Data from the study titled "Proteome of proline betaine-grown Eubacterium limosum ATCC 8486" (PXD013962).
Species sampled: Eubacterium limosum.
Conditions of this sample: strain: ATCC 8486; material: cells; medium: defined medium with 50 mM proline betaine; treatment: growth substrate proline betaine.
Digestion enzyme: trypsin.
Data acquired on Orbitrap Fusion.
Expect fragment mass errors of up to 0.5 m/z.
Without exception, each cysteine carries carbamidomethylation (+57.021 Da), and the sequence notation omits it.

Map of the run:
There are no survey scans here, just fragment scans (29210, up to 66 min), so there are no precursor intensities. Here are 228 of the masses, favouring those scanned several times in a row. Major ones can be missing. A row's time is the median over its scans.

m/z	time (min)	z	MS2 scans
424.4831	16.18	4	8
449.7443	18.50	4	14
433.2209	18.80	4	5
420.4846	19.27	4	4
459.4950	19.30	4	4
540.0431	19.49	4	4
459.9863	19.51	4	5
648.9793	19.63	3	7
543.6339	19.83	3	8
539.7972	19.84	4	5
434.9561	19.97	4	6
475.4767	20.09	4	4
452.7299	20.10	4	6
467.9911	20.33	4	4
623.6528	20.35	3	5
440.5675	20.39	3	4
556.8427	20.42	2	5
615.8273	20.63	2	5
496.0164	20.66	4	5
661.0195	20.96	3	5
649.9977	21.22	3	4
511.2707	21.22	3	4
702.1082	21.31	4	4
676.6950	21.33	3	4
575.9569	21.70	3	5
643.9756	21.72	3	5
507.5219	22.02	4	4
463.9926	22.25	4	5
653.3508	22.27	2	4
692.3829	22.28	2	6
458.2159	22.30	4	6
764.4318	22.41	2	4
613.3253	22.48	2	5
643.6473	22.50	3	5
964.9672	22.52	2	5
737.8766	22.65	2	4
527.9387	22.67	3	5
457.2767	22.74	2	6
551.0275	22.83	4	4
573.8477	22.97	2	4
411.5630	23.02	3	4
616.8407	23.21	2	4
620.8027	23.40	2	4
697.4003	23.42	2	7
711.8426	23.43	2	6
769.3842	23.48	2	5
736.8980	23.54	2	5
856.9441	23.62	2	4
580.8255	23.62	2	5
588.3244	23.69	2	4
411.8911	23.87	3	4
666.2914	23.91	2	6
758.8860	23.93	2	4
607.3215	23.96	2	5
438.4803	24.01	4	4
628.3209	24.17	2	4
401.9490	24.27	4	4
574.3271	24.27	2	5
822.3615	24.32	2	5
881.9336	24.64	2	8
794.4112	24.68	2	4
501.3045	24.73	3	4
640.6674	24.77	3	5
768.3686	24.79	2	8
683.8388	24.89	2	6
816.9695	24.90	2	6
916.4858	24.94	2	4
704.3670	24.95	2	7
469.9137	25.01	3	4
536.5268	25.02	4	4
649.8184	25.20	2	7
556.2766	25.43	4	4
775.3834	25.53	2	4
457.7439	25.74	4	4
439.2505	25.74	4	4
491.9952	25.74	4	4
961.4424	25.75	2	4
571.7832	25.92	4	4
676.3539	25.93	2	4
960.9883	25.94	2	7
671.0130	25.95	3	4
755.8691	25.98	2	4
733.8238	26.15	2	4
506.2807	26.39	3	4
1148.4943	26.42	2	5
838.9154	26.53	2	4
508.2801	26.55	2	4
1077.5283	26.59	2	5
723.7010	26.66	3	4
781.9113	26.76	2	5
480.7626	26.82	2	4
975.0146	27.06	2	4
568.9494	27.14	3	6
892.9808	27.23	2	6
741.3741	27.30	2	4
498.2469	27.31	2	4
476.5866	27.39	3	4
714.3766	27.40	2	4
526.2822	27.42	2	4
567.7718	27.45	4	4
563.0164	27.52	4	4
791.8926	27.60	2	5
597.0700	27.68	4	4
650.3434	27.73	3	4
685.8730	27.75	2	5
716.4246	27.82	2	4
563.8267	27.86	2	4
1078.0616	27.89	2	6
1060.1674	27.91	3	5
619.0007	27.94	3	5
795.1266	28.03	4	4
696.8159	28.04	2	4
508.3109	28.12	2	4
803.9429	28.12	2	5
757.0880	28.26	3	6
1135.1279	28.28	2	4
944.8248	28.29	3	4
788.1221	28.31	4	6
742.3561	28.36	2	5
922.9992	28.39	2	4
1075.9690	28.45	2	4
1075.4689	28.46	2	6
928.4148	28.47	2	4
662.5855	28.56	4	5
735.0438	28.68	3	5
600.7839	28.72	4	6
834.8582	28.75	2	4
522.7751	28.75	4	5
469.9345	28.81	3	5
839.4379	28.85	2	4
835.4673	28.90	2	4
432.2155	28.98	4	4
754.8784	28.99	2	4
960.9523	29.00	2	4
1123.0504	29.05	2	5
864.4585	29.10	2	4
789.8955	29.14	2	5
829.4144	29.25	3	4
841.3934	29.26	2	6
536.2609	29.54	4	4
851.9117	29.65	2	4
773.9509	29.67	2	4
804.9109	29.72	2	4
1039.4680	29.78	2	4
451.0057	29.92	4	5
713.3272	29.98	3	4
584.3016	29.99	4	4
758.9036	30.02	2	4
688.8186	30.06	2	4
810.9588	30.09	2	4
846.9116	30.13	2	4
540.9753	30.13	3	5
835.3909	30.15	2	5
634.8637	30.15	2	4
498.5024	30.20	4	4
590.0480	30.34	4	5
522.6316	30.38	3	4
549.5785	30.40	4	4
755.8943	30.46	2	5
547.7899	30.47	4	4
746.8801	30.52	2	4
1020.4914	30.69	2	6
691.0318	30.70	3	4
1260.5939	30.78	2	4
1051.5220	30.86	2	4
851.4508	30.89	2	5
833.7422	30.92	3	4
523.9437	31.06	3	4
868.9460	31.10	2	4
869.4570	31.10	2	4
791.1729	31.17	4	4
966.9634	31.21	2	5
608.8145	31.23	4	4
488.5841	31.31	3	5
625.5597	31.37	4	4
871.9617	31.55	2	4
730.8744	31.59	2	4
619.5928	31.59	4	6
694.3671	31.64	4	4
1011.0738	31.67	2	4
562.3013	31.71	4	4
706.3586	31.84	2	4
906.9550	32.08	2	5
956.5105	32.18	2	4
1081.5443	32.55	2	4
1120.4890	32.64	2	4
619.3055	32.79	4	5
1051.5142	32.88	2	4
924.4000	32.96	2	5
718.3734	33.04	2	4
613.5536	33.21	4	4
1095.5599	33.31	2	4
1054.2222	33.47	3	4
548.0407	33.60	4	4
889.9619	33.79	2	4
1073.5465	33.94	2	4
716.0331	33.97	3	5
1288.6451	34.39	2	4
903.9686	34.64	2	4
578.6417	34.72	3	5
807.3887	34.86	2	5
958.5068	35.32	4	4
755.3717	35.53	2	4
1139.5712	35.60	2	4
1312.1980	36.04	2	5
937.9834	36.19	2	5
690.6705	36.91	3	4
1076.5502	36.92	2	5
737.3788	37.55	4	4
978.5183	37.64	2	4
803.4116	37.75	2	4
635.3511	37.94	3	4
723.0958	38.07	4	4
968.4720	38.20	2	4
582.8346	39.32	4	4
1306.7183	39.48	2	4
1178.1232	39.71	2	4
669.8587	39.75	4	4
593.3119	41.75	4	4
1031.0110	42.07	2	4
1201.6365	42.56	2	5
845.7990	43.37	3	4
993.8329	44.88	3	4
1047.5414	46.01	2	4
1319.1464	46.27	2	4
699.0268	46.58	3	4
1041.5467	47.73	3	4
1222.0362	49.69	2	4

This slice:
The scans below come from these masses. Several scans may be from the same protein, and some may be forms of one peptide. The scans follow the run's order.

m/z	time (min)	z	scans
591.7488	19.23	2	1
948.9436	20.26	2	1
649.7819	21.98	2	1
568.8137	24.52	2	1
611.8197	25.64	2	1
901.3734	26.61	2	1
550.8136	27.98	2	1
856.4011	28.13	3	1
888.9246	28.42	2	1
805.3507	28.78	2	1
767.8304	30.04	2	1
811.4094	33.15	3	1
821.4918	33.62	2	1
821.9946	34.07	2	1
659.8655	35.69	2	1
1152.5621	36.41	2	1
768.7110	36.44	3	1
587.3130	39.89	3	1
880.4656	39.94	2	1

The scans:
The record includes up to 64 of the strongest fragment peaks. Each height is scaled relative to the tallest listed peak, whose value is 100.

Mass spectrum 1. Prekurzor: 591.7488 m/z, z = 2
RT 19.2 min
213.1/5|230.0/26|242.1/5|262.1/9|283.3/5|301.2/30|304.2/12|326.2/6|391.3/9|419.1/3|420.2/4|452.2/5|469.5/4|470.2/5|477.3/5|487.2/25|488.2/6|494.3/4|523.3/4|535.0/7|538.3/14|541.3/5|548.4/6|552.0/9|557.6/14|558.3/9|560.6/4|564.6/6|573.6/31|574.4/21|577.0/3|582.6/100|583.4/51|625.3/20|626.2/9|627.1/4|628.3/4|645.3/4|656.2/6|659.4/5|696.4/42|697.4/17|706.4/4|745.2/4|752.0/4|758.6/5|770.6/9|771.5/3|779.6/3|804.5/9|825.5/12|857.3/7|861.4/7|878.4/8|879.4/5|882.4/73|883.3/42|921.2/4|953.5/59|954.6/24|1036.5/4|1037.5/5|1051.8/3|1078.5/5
Possible identities: {"NDAGEASFEDK": "firm, 99%"}
Source protein: peptidylprolyl isomerase (B2M23_07485, A0AAC9QTH2)
Fragment assignments: 213.1 is b2-NH3 | 230.0 is b2 | 262.1 is y2 | 301.2 is b3 | 304.2 is y5-H2O++ | 391.3 is y3 | 470.2 is b5-NH3 | 477.3 is y9++ | 487.2 is b5 | 488.2 is b5 M+1 | 538.3 is y4 | 541.3 is b6-NH3 | 558.3 is b6 | 582.6 is precursor-H2O++ | 625.3 is y5 | 626.2 is y5 M+1 | 628.3 is b7-NH3 | 645.3 is b7 | 696.4 is y6 | 697.4 is y6 M+1 | 825.5 is y7 | 882.4 is y8 | 883.3 is y8 M+1 | 953.5 is y9 | 954.6 is y9 M+1 | 1036.5 is b10

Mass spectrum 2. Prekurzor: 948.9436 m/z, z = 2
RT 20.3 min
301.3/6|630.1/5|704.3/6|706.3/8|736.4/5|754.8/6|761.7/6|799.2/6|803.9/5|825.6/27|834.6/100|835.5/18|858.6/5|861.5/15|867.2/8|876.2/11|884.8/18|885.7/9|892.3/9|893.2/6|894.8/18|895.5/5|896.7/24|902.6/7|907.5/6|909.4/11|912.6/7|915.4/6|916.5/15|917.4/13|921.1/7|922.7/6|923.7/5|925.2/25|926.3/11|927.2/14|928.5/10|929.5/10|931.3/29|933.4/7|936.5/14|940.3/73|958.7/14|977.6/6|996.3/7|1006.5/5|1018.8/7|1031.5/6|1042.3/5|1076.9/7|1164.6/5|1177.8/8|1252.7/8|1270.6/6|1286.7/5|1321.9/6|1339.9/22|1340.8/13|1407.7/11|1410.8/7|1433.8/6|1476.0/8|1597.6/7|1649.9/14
Against scan 1, the neutral mass is about 714.39 Da heavier. Recurring here: that scan's b3. Moved by the same mass, divided by the ion's charge: scan 1's y4 to 1252.7 (y10 here), y5 to 1339.9 (y11 here), y6 to 1410.8 (y12 here), y9++ to 834.6 (y15++ here).
Possible identities: {"NDAGEASFEDKKDEITK": "firm, 99%"}
Source protein: peptidylprolyl isomerase (B2M23_07485, A0AAC9QTH2)
Fragment assignments: 301.3 is b3 | 799.2 is y14++ | 825.6 is b15++ or y15-H2O++ | 834.6 is y15++ | 861.5 is y7 | 876.2 is b16++ | 892.3 is y16++ | 940.3 is precursor-H2O++ | 958.7 is y8-H2O | 1164.6 is b11 | 1252.7 is y10 | 1321.9 is y11-H2O | 1339.9 is y11 | 1340.8 is y11 M+1 | 1407.7 is b13 | 1410.8 is y12 | 1649.9 is b15

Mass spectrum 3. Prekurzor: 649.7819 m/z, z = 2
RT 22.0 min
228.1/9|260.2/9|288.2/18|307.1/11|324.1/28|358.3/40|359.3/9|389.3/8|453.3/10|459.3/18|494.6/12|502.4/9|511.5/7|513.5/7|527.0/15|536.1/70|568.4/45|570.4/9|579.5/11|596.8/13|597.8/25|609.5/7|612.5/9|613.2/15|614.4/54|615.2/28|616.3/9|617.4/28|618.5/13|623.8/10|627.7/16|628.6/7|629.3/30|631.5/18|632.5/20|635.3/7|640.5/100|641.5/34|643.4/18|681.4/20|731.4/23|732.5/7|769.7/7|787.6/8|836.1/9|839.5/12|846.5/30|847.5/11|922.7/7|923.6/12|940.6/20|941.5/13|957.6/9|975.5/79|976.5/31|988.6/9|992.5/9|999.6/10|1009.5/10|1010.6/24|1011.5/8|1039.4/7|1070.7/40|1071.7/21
Possible identities: {"YCEDNN[Deamidated]IEIK": "tentative, 60%", "YCEDN[Deamidated]NIEIK": "tentative, 40%"}
Source protein: peptidylprolyl isomerase (B2M23_07485, A0AAC9QTH2)
Fragment assignments (top candidate): 260.2 is y2 | 324.1 is b2 | 389.3 is y3 | 453.3 is b3 | 502.4 is y4 | 568.4 is y9++ or b4 | 617.4 is y5 | 618.5 is y5 M+1 | 640.5 is precursor-H2O++ | 731.4 is y6 | 732.5 is y6 M+1 | 846.5 is y7 | 847.5 is y7 M+1 | 975.5 is y8 | 976.5 is y8 M+1 | 1039.4 is b8

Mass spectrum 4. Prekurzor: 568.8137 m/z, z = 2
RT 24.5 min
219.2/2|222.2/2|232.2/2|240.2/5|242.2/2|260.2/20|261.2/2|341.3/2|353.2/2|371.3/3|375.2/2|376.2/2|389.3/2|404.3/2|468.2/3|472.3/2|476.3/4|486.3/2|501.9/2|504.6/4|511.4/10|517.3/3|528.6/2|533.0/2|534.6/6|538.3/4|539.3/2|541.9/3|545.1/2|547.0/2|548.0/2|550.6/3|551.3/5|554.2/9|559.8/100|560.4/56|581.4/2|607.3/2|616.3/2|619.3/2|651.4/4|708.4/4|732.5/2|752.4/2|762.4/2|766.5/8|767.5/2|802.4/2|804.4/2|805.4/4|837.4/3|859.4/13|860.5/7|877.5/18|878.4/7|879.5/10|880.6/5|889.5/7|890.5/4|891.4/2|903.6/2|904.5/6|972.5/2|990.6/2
Possible identities: {"EKIDIYDIK": "firm, 99%"}
Source protein: peptidylprolyl isomerase (B2M23_07485, A0AAC9QTH2)
Fragment assignments: 240.2 is b2-H2O | 260.2 is y2 | 353.2 is b3-H2O | 371.3 is b3 | 375.2 is y3 | 468.2 is b4-H2O | 486.3 is b4 | 538.3 is y4 | 559.8 is precursor-H2O++ | 581.4 is b5-H2O | 651.4 is y5 | 766.5 is y6 | 767.5 is y6 M+1 | 859.4 is b7-H2O | 877.5 is b7 | 878.4 is b7 M+1 | 879.5 is y7 | 880.6 is y7 M+1

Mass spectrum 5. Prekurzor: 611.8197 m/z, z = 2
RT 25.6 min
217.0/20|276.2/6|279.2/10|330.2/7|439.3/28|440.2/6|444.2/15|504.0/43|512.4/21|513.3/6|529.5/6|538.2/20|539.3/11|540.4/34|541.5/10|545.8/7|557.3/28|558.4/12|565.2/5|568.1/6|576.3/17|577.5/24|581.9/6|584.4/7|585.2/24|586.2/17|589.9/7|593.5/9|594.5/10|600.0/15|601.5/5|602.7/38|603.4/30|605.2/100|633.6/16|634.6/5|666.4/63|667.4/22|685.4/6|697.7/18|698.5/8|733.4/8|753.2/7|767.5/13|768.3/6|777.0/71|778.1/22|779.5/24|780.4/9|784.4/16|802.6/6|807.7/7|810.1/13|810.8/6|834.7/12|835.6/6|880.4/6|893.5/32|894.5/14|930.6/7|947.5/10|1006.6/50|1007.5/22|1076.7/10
Possible identities: {"SELNIQVYEK": "firm, 99%"}
Source protein: peptidylprolyl isomerase (B2M23_07485, A0AAC9QTH2)
Fragment assignments: 217.0 is b2 | 276.2 is y2 | 330.2 is b3 | 439.3 is y3 | 440.2 is y3 M+1 | 444.2 is b4 | 504.0 is y8++ | 538.2 is y4 | 557.3 is b5 | 558.4 is b5 M+1 | 602.7 is precursor-H2O++ | 666.4 is y5 | 685.4 is b6 | 767.5 is b7-NH3 | 768.3 is b7-NH3 M+1 | 779.5 is y6 | 780.4 is y6 M+1 | 784.4 is b7 | 893.5 is y7 | 894.5 is y7 M+1 | 930.6 is b8-NH3 | 947.5 is b8 | 1006.6 is y8 | 1007.5 is y8 M+1 | 1076.7 is b9

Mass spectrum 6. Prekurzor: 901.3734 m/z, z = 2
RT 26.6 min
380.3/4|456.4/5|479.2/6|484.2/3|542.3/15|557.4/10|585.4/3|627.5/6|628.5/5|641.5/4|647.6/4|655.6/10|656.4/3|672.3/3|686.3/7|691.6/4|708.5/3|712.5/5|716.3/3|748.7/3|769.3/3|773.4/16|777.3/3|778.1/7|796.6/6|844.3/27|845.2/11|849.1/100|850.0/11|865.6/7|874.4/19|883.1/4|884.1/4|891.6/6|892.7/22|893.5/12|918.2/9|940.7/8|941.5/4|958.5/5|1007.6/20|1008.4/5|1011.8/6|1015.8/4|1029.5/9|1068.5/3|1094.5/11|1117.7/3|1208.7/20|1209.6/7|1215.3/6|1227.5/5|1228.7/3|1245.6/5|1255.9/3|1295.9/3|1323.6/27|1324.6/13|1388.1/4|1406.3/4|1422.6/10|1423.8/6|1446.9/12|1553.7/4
Possible identities: {"TFMVDNSYASECYSK": "firm, 99%"}
Source protein: peptidylprolyl isomerase (B2M23_07485, A0AAC9QTH2)
Fragment assignments: 479.2 is b4 | 557.4 is y4 | 686.3 is y5 | 708.5 is b6 | 773.4 is y6 | 844.3 is y7 | 845.2 is y7 M+1 | 892.7 is precursor-H2O++ | 958.5 is b8 | 1007.6 is y8 | 1029.5 is b9 | 1094.5 is y9 | 1208.7 is y10 | 1209.6 is y10 M+1 | 1227.5 is b11-H2O | 1228.7 is b11-H2O M+1 | 1245.6 is b11 | 1323.6 is y11 | 1324.6 is y11 M+1 | 1422.6 is y12 | 1423.8 is y12 M+1 | 1553.7 is y13

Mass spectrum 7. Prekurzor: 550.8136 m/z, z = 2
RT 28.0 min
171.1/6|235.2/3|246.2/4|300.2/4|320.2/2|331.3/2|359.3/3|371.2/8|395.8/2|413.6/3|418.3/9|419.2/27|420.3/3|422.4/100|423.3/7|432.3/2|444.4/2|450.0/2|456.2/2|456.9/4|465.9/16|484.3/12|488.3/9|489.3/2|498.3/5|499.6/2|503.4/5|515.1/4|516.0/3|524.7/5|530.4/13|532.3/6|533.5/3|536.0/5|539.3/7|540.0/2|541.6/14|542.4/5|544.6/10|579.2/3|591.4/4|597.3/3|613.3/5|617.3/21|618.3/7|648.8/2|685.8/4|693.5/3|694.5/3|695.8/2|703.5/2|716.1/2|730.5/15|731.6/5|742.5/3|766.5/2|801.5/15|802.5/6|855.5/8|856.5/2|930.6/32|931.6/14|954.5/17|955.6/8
Possible identities: {"AVEALEEIVK": "firm, 99%"}
Source protein: Xanthine phosphoribosyltransferase (xpt, A0AAC9QV49)
Fragment assignments: 171.1 is b2 | 246.2 is y2 | 300.2 is b3 | 359.3 is y3 | 371.2 is b4 | 465.9 is y8++ | 484.3 is b5 | 488.3 is y4 | 489.3 is y4 M+1 | 541.6 is precursor-H2O++ | 613.3 is b6 | 617.3 is y5 | 618.3 is y5 M+1 | 730.5 is y6 | 731.6 is y6 M+1 | 742.5 is b7 | 801.5 is y7 | 802.5 is y7 M+1 | 855.5 is b8 | 856.5 is b8 M+1 | 930.6 is y8 | 931.6 is y8 M+1 | 954.5 is b9 | 955.6 is b9 M+1

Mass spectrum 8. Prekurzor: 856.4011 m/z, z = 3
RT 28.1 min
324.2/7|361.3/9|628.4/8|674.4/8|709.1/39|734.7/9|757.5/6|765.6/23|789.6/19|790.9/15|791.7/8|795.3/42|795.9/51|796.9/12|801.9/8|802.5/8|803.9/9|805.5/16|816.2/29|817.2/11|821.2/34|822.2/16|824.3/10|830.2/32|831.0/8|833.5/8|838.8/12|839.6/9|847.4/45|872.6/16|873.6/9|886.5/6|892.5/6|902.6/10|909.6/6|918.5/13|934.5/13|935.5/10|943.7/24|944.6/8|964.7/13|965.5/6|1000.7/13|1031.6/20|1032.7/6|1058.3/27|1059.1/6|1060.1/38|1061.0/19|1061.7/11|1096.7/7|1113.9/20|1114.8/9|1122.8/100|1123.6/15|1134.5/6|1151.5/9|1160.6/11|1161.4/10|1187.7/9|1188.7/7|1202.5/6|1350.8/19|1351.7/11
Possible identities: {"YCEDNNIEIKQEEIDNALQTK": "firm, 99%"}
Source protein: peptidylprolyl isomerase (B2M23_07485, A0AAC9QTH2)
Fragment assignments: 324.2 is b2 | 674.4 is y6 | 709.1 is y12++ | 765.6 is y13++ | 789.6 is y7 | 821.2 is y14-H2O++ | 824.3 is b13-H2O++ | 830.2 is y14++ | 833.5 is b13++ | 886.5 is y15++ | 892.5 is b7-NH3 | 902.6 is y8 | 943.7 is y16++ | 1000.7 is y17++ | 1031.6 is y9 | 1032.7 is y9 M+1 | 1058.3 is y18++ | 1096.7 is b18++ | 1122.8 is y19++ | 1134.5 is b9-NH3 | 1151.5 is b9 | 1160.6 is y10 or b19++

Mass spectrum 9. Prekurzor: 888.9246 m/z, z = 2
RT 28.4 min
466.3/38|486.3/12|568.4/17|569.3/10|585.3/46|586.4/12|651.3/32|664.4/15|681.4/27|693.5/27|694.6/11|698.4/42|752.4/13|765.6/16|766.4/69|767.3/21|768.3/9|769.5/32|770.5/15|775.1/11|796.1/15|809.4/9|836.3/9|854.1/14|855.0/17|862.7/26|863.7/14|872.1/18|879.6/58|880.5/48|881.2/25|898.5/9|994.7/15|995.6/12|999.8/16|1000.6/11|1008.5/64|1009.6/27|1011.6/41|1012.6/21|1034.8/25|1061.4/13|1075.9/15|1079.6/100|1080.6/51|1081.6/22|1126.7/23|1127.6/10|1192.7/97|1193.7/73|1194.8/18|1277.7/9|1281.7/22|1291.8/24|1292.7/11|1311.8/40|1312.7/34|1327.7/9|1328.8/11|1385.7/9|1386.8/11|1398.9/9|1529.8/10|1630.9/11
Possible identities: {"DNQQVIAEIDGQSMTK": "firm, 99%"}
Source protein: peptidylprolyl isomerase (B2M23_07485, A0AAC9QTH2)
Fragment assignments: 466.3 is y4 | 486.3 is b4 | 568.4 is b5-NH3 | 585.3 is b5 | 586.4 is b5 M+1 | 651.3 is y6 | 681.4 is b6-NH3 | 698.4 is b6 | 752.4 is b7-NH3 | 766.4 is y7 | 767.3 is y7 M+1 | 769.5 is b7 | 770.5 is b7 M+1 | 879.6 is y8 | 898.5 is b8 | 1008.5 is y9 | 1009.6 is y9 M+1 | 1011.6 is b9 | 1012.6 is b9 M+1 | 1079.6 is y10 | 1080.6 is y10 M+1 | 1126.7 is b10 | 1127.6 is b10 M+1 | 1192.7 is y11 | 1193.7 is y11 M+1 | 1291.8 is y12 | 1292.7 is y12 M+1 | 1311.8 is b12 | 1312.7 is b12 M+1 | 1529.8 is b14 or y14-H2O | 1630.9 is b15

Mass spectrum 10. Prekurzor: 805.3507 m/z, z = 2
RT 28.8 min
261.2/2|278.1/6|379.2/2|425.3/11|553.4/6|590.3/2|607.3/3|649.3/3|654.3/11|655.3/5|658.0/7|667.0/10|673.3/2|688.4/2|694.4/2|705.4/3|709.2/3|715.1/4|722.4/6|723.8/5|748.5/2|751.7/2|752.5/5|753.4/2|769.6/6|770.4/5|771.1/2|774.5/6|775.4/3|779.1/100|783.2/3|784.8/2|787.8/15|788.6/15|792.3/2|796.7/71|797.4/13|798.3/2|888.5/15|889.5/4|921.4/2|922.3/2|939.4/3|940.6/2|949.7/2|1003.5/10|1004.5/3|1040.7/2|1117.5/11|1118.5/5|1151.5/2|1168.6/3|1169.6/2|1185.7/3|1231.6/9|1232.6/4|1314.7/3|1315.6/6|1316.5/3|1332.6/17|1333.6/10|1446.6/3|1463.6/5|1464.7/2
Possible identities: {"YNTNNDSFTQFMK": "firm, 99%"}
Source protein: peptidylprolyl isomerase (B2M23_07485, A0AAC9QTH2)
Fragment assignments: 379.2 is b3 | 425.3 is y3 | 553.4 is y4 | 590.3 is b5-NH3 | 607.3 is b5 | 654.3 is y5 | 655.3 is y5 M+1 | 667.0 is y11++ | 694.4 is a6 | 705.4 is b6-NH3 | 722.4 is b6 | 792.3 is b7-NH3 | 796.7 is precursor-H2O++ | 888.5 is y7 | 889.5 is y7 M+1 | 939.4 is b8-NH3 | 1003.5 is y8 | 1004.5 is y8 M+1 | 1117.5 is y9 | 1118.5 is y9 M+1 | 1168.6 is b10-NH3 | 1169.6 is b10-NH3 M+1 | 1185.7 is b10 | 1231.6 is y10 | 1232.6 is y10 M+1 | 1332.6 is y11 or b11 | 1463.6 is b12 | 1464.7 is b12 M+1

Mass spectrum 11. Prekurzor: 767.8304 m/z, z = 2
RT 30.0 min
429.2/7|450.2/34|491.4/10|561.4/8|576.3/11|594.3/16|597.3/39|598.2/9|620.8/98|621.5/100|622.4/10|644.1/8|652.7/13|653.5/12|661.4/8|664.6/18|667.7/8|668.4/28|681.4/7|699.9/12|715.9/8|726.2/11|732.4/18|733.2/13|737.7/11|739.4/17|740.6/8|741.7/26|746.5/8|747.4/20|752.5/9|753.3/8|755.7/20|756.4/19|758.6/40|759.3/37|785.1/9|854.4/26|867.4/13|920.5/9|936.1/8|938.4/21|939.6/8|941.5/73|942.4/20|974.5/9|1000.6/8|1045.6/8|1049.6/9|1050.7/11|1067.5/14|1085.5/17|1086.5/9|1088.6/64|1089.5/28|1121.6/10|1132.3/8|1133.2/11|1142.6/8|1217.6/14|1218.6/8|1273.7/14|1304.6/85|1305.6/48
Possible identities: {"MVSEFSDAAFGMDK": "firm, 99%"}
Source protein: peptidylprolyl isomerase (B2M23_07485, A0AAC9QTH2)
Fragment assignments: 429.2 is b4-H2O | 450.2 is y4 | 576.3 is b5-H2O | 594.3 is b5 | 597.3 is y5 | 598.2 is y5 M+1 | 668.4 is y6 | 681.4 is b6 | 739.4 is y7 | 740.6 is y7 M+1 | 758.6 is precursor-H2O++ | 854.4 is y8 | 867.4 is b8 | 920.5 is b9-H2O | 938.4 is b9 | 939.6 is b9 M+1 | 941.5 is y9 | 942.4 is y9 M+1 | 1067.5 is b10-H2O | 1085.5 is b10 | 1086.5 is b10 M+1 | 1088.6 is y10 | 1089.5 is y10 M+1 | 1142.6 is b11 | 1217.6 is y11 | 1218.6 is y11 M+1 | 1273.7 is b12 | 1304.6 is y12 | 1305.6 is y12 M+1

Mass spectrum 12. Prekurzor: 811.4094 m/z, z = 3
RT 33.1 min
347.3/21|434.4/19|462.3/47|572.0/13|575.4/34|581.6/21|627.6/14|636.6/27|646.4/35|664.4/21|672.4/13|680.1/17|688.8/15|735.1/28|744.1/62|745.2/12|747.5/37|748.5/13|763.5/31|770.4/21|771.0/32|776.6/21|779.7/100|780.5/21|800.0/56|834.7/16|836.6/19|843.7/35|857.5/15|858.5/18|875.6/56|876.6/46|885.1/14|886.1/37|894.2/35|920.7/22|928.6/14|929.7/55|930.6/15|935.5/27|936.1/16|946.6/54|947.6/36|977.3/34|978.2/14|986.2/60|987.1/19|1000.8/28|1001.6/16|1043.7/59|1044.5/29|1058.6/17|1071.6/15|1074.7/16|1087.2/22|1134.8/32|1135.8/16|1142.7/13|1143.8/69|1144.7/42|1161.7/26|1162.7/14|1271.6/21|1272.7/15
Possible identities: {"KDNITIDEAAAESQAQTALDSLK": "firm, 99%"}
Source protein: peptidylprolyl isomerase (B2M23_07485, A0AAC9QTH2)
Fragment assignments: 347.3 is y3 | 462.3 is y4 | 572.0 is b11++ | 575.4 is y5 | 581.6 is y11++ | 636.6 is b12++ | 646.4 is y6 | 672.4 is y13-H2O++ | 680.1 is b13++ | 735.1 is b14-H2O++ | 744.1 is b14++ | 747.5 is y7 | 748.5 is y7 M+1 | 779.7 is b15++ | 834.7 is b16-H2O++ | 843.7 is b16++ | 857.5 is y8-H2O | 858.5 is y8-NH3 | 875.6 is y8 | 885.1 is b17-H2O++ | 894.2 is b17++ | 920.7 is b18-H2O++ | 928.6 is y9-H2O | 929.7 is b18++ | 946.6 is y9 | 947.6 is y9 M+1 | 986.2 is b19++ | 1043.7 is b20++ | 1071.6 is b10 | 1074.7 is y10 | 1087.2 is b21++ | 1142.7 is b11 | 1143.8 is b22++ | 1161.7 is y11 | 1162.7 is y11 M+1 | 1271.6 is b12 | 1272.7 is b12 M+1

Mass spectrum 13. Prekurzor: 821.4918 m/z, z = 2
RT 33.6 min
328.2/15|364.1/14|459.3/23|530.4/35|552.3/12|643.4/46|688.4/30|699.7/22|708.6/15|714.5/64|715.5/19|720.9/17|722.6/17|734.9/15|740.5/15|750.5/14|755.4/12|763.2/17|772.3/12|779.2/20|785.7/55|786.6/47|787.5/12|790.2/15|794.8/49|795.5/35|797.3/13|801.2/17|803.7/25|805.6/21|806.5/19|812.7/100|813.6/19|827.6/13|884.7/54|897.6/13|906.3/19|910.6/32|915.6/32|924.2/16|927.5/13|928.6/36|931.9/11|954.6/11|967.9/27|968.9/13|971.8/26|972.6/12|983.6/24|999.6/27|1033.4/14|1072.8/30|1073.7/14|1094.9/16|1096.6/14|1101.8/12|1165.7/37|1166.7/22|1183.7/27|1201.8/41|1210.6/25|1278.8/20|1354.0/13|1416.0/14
Possible identities: {"ILTIETSGIAIAAVAAK": "firm, 99%"}
Source protein: Xanthine phosphoribosyltransferase (xpt, A0AAC9QV49)
Fragment assignments: 328.2 is b3 | 459.3 is y5 | 530.4 is y6 | 643.4 is y7 | 708.6 is y15++ | 714.5 is y8 | 715.5 is y8 M+1 | 740.5 is b7-H2O | 812.7 is precursor-H2O++ | 827.6 is y9 | 884.7 is y10 | 910.6 is b9-H2O | 928.6 is b9 | 954.6 is y11-NH3 | 999.6 is b10 | 1072.8 is y12 | 1073.7 is y12 M+1 | 1165.7 is b12-H2O | 1166.7 is b12-H2O M+1 | 1183.7 is b12 | 1201.8 is y13 | 1416.0 is y15

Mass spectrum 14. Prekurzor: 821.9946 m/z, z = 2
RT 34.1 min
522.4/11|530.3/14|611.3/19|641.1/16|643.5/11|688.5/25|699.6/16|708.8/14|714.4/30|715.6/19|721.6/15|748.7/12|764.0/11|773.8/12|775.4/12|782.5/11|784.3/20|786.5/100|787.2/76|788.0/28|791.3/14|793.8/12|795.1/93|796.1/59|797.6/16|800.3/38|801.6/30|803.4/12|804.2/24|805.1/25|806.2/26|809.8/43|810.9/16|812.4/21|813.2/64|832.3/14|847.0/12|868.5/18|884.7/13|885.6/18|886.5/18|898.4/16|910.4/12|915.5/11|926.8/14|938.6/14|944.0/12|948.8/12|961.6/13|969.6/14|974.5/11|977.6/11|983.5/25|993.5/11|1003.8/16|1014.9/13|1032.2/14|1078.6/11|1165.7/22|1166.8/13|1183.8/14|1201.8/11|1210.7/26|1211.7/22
Possible identities: {"ILTIETSGIAIAAVAAK at M+1": "fair, 65%"}
Source protein: Xanthine phosphoribosyltransferase (xpt, A0AAC9QV49), if the peptide is right
Fragment assignments: 530.3 is y6 | 643.5 is y7 | 714.4 is y8 | 812.4 is precursor-H2O++ | 884.7 is y10 | 1165.7 is b12-H2O | 1166.8 is b12-H2O M+1 | 1183.8 is b12 | 1201.8 is y13

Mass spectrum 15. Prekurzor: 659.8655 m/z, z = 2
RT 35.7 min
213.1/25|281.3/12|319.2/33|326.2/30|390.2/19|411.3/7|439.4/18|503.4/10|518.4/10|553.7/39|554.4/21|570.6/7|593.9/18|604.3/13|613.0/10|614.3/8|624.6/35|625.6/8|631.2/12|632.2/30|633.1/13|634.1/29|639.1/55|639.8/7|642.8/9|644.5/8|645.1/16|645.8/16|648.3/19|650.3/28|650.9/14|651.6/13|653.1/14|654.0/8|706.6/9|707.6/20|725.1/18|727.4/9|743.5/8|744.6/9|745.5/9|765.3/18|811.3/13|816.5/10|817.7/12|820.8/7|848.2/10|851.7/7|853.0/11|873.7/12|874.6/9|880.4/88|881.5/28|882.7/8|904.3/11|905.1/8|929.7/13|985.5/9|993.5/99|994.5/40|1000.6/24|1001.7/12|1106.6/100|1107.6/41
Possible identities: {"VLIIDDFLAN[Deamidated]GK": "good, 95%"}
Source protein: Xanthine phosphoribosyltransferase (xpt, A0AAC9QV49)
Fragment assignments: 213.1 is b2 | 319.2 is y3 | 326.2 is b3 | 390.2 is y4 | 411.3 is a4 | 439.4 is b4 | 503.4 is y5 | 553.7 is y10++ | 554.4 is b5 | 650.3 is y6 | 650.9 is precursor-H2O++ | 765.3 is y7 | 816.5 is b7 | 880.4 is y8 | 881.5 is y8 M+1 | 929.7 is b8 | 993.5 is y9 | 994.5 is y9 M+1 | 1000.6 is b9 | 1001.7 is b9 M+1 | 1106.6 is y10 | 1107.6 is y10 M+1

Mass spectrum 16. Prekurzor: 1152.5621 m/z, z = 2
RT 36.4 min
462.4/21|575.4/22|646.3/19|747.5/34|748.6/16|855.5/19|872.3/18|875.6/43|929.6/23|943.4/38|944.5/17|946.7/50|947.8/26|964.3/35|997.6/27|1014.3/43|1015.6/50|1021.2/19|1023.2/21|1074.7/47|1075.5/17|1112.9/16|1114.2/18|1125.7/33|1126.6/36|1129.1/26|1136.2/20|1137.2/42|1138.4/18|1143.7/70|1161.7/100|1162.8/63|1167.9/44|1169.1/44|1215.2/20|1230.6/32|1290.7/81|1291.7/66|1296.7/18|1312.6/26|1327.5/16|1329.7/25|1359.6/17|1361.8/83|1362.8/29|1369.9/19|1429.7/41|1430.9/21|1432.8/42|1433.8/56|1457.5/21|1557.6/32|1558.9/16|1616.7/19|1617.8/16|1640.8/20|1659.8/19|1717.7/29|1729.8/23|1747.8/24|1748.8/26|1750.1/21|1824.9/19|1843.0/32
Against scan 12, the neutral mass is about 128.10 Da lighter. Recurring here: that scan's y4, y5, y7, y8, y9, y10 and y11. Moved by the same mass: scan 12's b10 to 943.4 (b9 here).
Possible identities: {"DNITIDEAAAESQAQTALDSLK": "firm, 99%"}
Source protein: peptidylprolyl isomerase (B2M23_07485, A0AAC9QTH2)
Fragment assignments: 462.4 is y4 | 575.4 is y5 | 646.3 is y6 or y12++ | 747.5 is y7 | 748.6 is y7 M+1 | 855.5 is b8-NH3 | 875.6 is y8 | 929.6 is y9-NH3 | 943.4 is b9 | 944.5 is b9 M+1 | 946.7 is y9 | 947.8 is y9 M+1 | 997.6 is b10-NH3 | 1074.7 is y10 | 1075.5 is y10 M+1 | 1126.6 is b11-NH3 | 1143.7 is precursor-H2O++ | 1161.7 is y11 | 1162.8 is y11 M+1 | 1230.6 is b12 | 1290.7 is y12 | 1291.7 is y12 M+1 | 1361.8 is y13 | 1362.8 is y13 M+1 | 1429.7 is b14 | 1430.9 is b14 M+1 | 1432.8 is y14 | 1640.8 is b16-H2O | 1729.8 is b17 | 1747.8 is y17 | 1748.8 is y17 M+1 | 1824.9 is b18-H2O | 1843.0 is b18

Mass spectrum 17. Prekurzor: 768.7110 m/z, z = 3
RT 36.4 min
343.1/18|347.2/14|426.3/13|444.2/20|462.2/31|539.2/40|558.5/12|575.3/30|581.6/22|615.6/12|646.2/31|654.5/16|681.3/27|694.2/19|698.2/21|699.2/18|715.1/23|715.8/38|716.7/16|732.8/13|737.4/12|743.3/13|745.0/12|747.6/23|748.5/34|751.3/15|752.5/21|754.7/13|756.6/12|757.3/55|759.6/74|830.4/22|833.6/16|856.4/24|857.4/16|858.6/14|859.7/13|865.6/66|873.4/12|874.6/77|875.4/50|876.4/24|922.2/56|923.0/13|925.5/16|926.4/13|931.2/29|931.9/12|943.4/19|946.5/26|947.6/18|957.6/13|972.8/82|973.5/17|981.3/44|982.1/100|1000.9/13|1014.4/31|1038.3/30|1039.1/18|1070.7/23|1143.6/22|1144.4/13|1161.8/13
The same neutral mass as scan 16, at another charge and at about the same time. Shared peaks include that scan's b9, y4, y5, y8 and y9.
Possible identities: {"DNITIDEAAAESQAQTALDSLK": "firm, 99%"}
Source protein: peptidylprolyl isomerase (B2M23_07485, A0AAC9QTH2)
Fragment assignments: 343.1 is b3 | 347.2 is y3 | 444.2 is b4 | 462.2 is y4 | 539.2 is b5-H2O | 575.3 is y5 | 581.6 is y11++ | 646.2 is y12++ or y6 | 681.3 is y13++ | 715.8 is b14++ | 752.5 is y15++ | 856.4 is b17-H2O++ | 865.6 is b17++ | 874.6 is y17++ | 875.4 is y8 | 876.4 is y8 M+1 | 922.2 is b18++ | 931.2 is y18++ | 943.4 is b9 | 946.5 is y9 | 947.6 is y9 M+1 | 981.3 is y19++ | 1014.4 is b10 | 1038.3 is y20++ | 1143.6 is b11 or y11-H2O

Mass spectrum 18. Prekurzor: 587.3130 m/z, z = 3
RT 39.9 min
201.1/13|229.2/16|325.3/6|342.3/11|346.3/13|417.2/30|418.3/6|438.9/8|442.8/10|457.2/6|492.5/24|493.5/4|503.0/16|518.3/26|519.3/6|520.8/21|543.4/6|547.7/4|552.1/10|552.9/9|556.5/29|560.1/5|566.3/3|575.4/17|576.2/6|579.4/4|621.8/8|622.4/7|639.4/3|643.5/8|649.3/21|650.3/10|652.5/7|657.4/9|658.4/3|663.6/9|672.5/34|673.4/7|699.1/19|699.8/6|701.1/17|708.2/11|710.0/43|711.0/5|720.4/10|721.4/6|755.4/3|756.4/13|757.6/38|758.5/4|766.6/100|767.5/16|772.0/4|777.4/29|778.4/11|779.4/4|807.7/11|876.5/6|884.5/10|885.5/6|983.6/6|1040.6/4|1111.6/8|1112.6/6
Possible identities: {"DLLDSLVQVGAMTAQAK": "firm, 99%"}
Source protein: peptidylprolyl isomerase (B2M23_07485, A0AAC9QTH2)
Fragment assignments: 201.1 is a2 or y2-NH3 | 229.2 is b2 | 325.3 is y6++ | 342.3 is b3 | 346.3 is y3 | 417.2 is y4 | 418.3 is y4 M+1 | 438.9 is y9++ | 442.8 is b8++ | 457.2 is b4 | 492.5 is b9++ | 503.0 is y10++ | 518.3 is y5 | 519.3 is y5 M+1 | 520.8 is b10++ | 543.4 is y11-H2O++ | 552.1 is y11++ | 556.5 is b11++ | 621.8 is b12++ | 639.4 is b6-H2O | 643.5 is y13-H2O++ | 649.3 is y6 | 650.3 is y6 M+1 | 652.5 is y13++ | 657.4 is b6 | 658.4 is b6 M+1 | 663.6 is b13-H2O++ | 672.5 is b13++ | 699.1 is b14-H2O++ | 701.1 is y14-H2O++ | 708.2 is b14++ | 710.0 is y14++ | 720.4 is y7 | 756.4 is b7 | 757.6 is y15-H2O++ | 766.6 is y15++ | 772.0 is b15++ | 777.4 is y8 | 778.4 is y8 M+1 | 807.7 is b16++ | 876.5 is y9 | 884.5 is b8 | 885.5 is b8 M+1 | 983.6 is b9 | 1040.6 is b10 | 1111.6 is b11 | 1112.6 is b11 M+1

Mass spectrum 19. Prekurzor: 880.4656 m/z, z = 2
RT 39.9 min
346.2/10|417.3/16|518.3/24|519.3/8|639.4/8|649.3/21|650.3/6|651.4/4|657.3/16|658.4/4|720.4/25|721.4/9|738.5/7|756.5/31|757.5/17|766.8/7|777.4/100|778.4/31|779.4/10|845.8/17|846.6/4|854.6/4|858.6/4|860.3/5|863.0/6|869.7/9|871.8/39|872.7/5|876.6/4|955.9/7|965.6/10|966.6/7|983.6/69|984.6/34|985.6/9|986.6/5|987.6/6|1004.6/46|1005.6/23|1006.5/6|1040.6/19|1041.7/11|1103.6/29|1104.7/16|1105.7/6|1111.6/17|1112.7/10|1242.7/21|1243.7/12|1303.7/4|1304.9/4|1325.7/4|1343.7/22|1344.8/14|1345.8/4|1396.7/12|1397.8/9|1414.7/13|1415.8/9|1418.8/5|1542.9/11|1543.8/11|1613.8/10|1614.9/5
The same neutral mass as scan 18, at another charge and at about the same time. The peaks in common include scan 18's b11, y3, y4, y5, y6, y7, y8 and y9.
Possible identities: {"DLLDSLVQVGAMTAQAK": "firm, 99%"}
Source protein: peptidylprolyl isomerase (B2M23_07485, A0AAC9QTH2)
Fragment assignments: 346.2 is y3 | 417.3 is y4 | 518.3 is y5 | 519.3 is y5 M+1 | 639.4 is b6-H2O | 649.3 is y6 | 650.3 is y6 M+1 | 657.3 is b6 | 658.4 is b6 M+1 | 720.4 is y7 | 721.4 is y7 M+1 | 738.5 is b7-H2O | 756.5 is b7 | 757.5 is b7 M+1 | 777.4 is y8 | 778.4 is y8 M+1 | 858.6 is y9-H2O | 871.8 is precursor-H2O++ | 876.6 is y9 | 965.6 is b9-H2O | 983.6 is b9 | 984.6 is b9 M+1 | 987.6 is y10-NH3 | 1004.6 is y10 | 1005.6 is y10 M+1 | 1040.6 is b10 | 1041.7 is b10 M+1 | 1103.6 is y11 | 1104.7 is y11 M+1 | 1111.6 is b11 | 1112.7 is b11 M+1 | 1242.7 is b12 | 1243.7 is b12 M+1 | 1303.7 is y13 | 1304.9 is y13 M+1 | 1325.7 is b13-H2O | 1343.7 is b13 | 1344.8 is b13 M+1 | 1396.7 is b14-H2O | 1397.8 is b14-H2O M+1 | 1414.7 is b14 | 1415.8 is b14 M+1 | 1418.8 is y14 | 1542.9 is b15 | 1543.8 is b15 M+1 | 1613.8 is b16 | 1614.9 is b16 M+1

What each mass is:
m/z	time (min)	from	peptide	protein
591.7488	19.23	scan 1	NDAGEASFEDK	peptidylprolyl isomerase (A0AAC9QTH2)
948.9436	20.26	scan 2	NDAGEASFEDKKDEITK	peptidylprolyl isomerase (A0AAC9QTH2)
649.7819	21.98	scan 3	YCEDNN[Deamidated]IEIK (site uncertain)	peptidylprolyl isomerase (A0AAC9QTH2)
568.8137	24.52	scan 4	EKIDIYDIK	peptidylprolyl isomerase (A0AAC9QTH2)
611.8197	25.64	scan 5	SELNIQVYEK	peptidylprolyl isomerase (A0AAC9QTH2)
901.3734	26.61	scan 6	TFMVDNSYASECYSK	peptidylprolyl isomerase (A0AAC9QTH2)
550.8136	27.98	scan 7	AVEALEEIVK	xpt
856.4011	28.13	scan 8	YCEDNNIEIKQEEIDNALQTK	peptidylprolyl isomerase (A0AAC9QTH2)
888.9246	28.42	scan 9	DNQQVIAEIDGQSMTK	peptidylprolyl isomerase (A0AAC9QTH2)
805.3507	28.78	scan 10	YNTNNDSFTQFMK	peptidylprolyl isomerase (A0AAC9QTH2)
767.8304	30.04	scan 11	MVSEFSDAAFGMDK	peptidylprolyl isomerase (A0AAC9QTH2)
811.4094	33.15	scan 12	KDNITIDEAAAESQAQTALDSLK	peptidylprolyl isomerase (A0AAC9QTH2)
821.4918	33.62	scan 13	ILTIETSGIAIAAVAAK	xpt
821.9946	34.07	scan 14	ILTIETSGIAIAAVAAK at M+1 (uncertain)	xpt, if the peptide is right
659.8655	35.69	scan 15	VLIIDDFLAN[Deamidated]GK	xpt
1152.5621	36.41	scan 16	DNITIDEAAAESQAQTALDSLK	peptidylprolyl isomerase (A0AAC9QTH2)
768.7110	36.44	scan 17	DNITIDEAAAESQAQTALDSLK	peptidylprolyl isomerase (A0AAC9QTH2)
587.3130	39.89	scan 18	DLLDSLVQVGAMTAQAK	peptidylprolyl isomerase (A0AAC9QTH2)
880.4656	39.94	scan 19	DLLDSLVQVGAMTAQAK	peptidylprolyl isomerase (A0AAC9QTH2)

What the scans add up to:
- Scans 1, 2, 3, 4, 5, 6, 8, 9, 10, 11, 12, 16, 17, 18 and 19: 13 peptides of peptidylprolyl isomerase (B2M23_07485, A0AAC9QTH2). These scans cover residues 36-51, 84-123, 137-164, 240-260, 392-405, 427-443, 465-473 and 485-494 of its 497 residues.
- Scans 7, 13 and 15: 3 peptides of Xanthine phosphoribosyltransferase (xpt, A0AAC9QV49). These scans cover residues 54-70 and 121-142 of its 192 residues. Scan 14 may belong here too.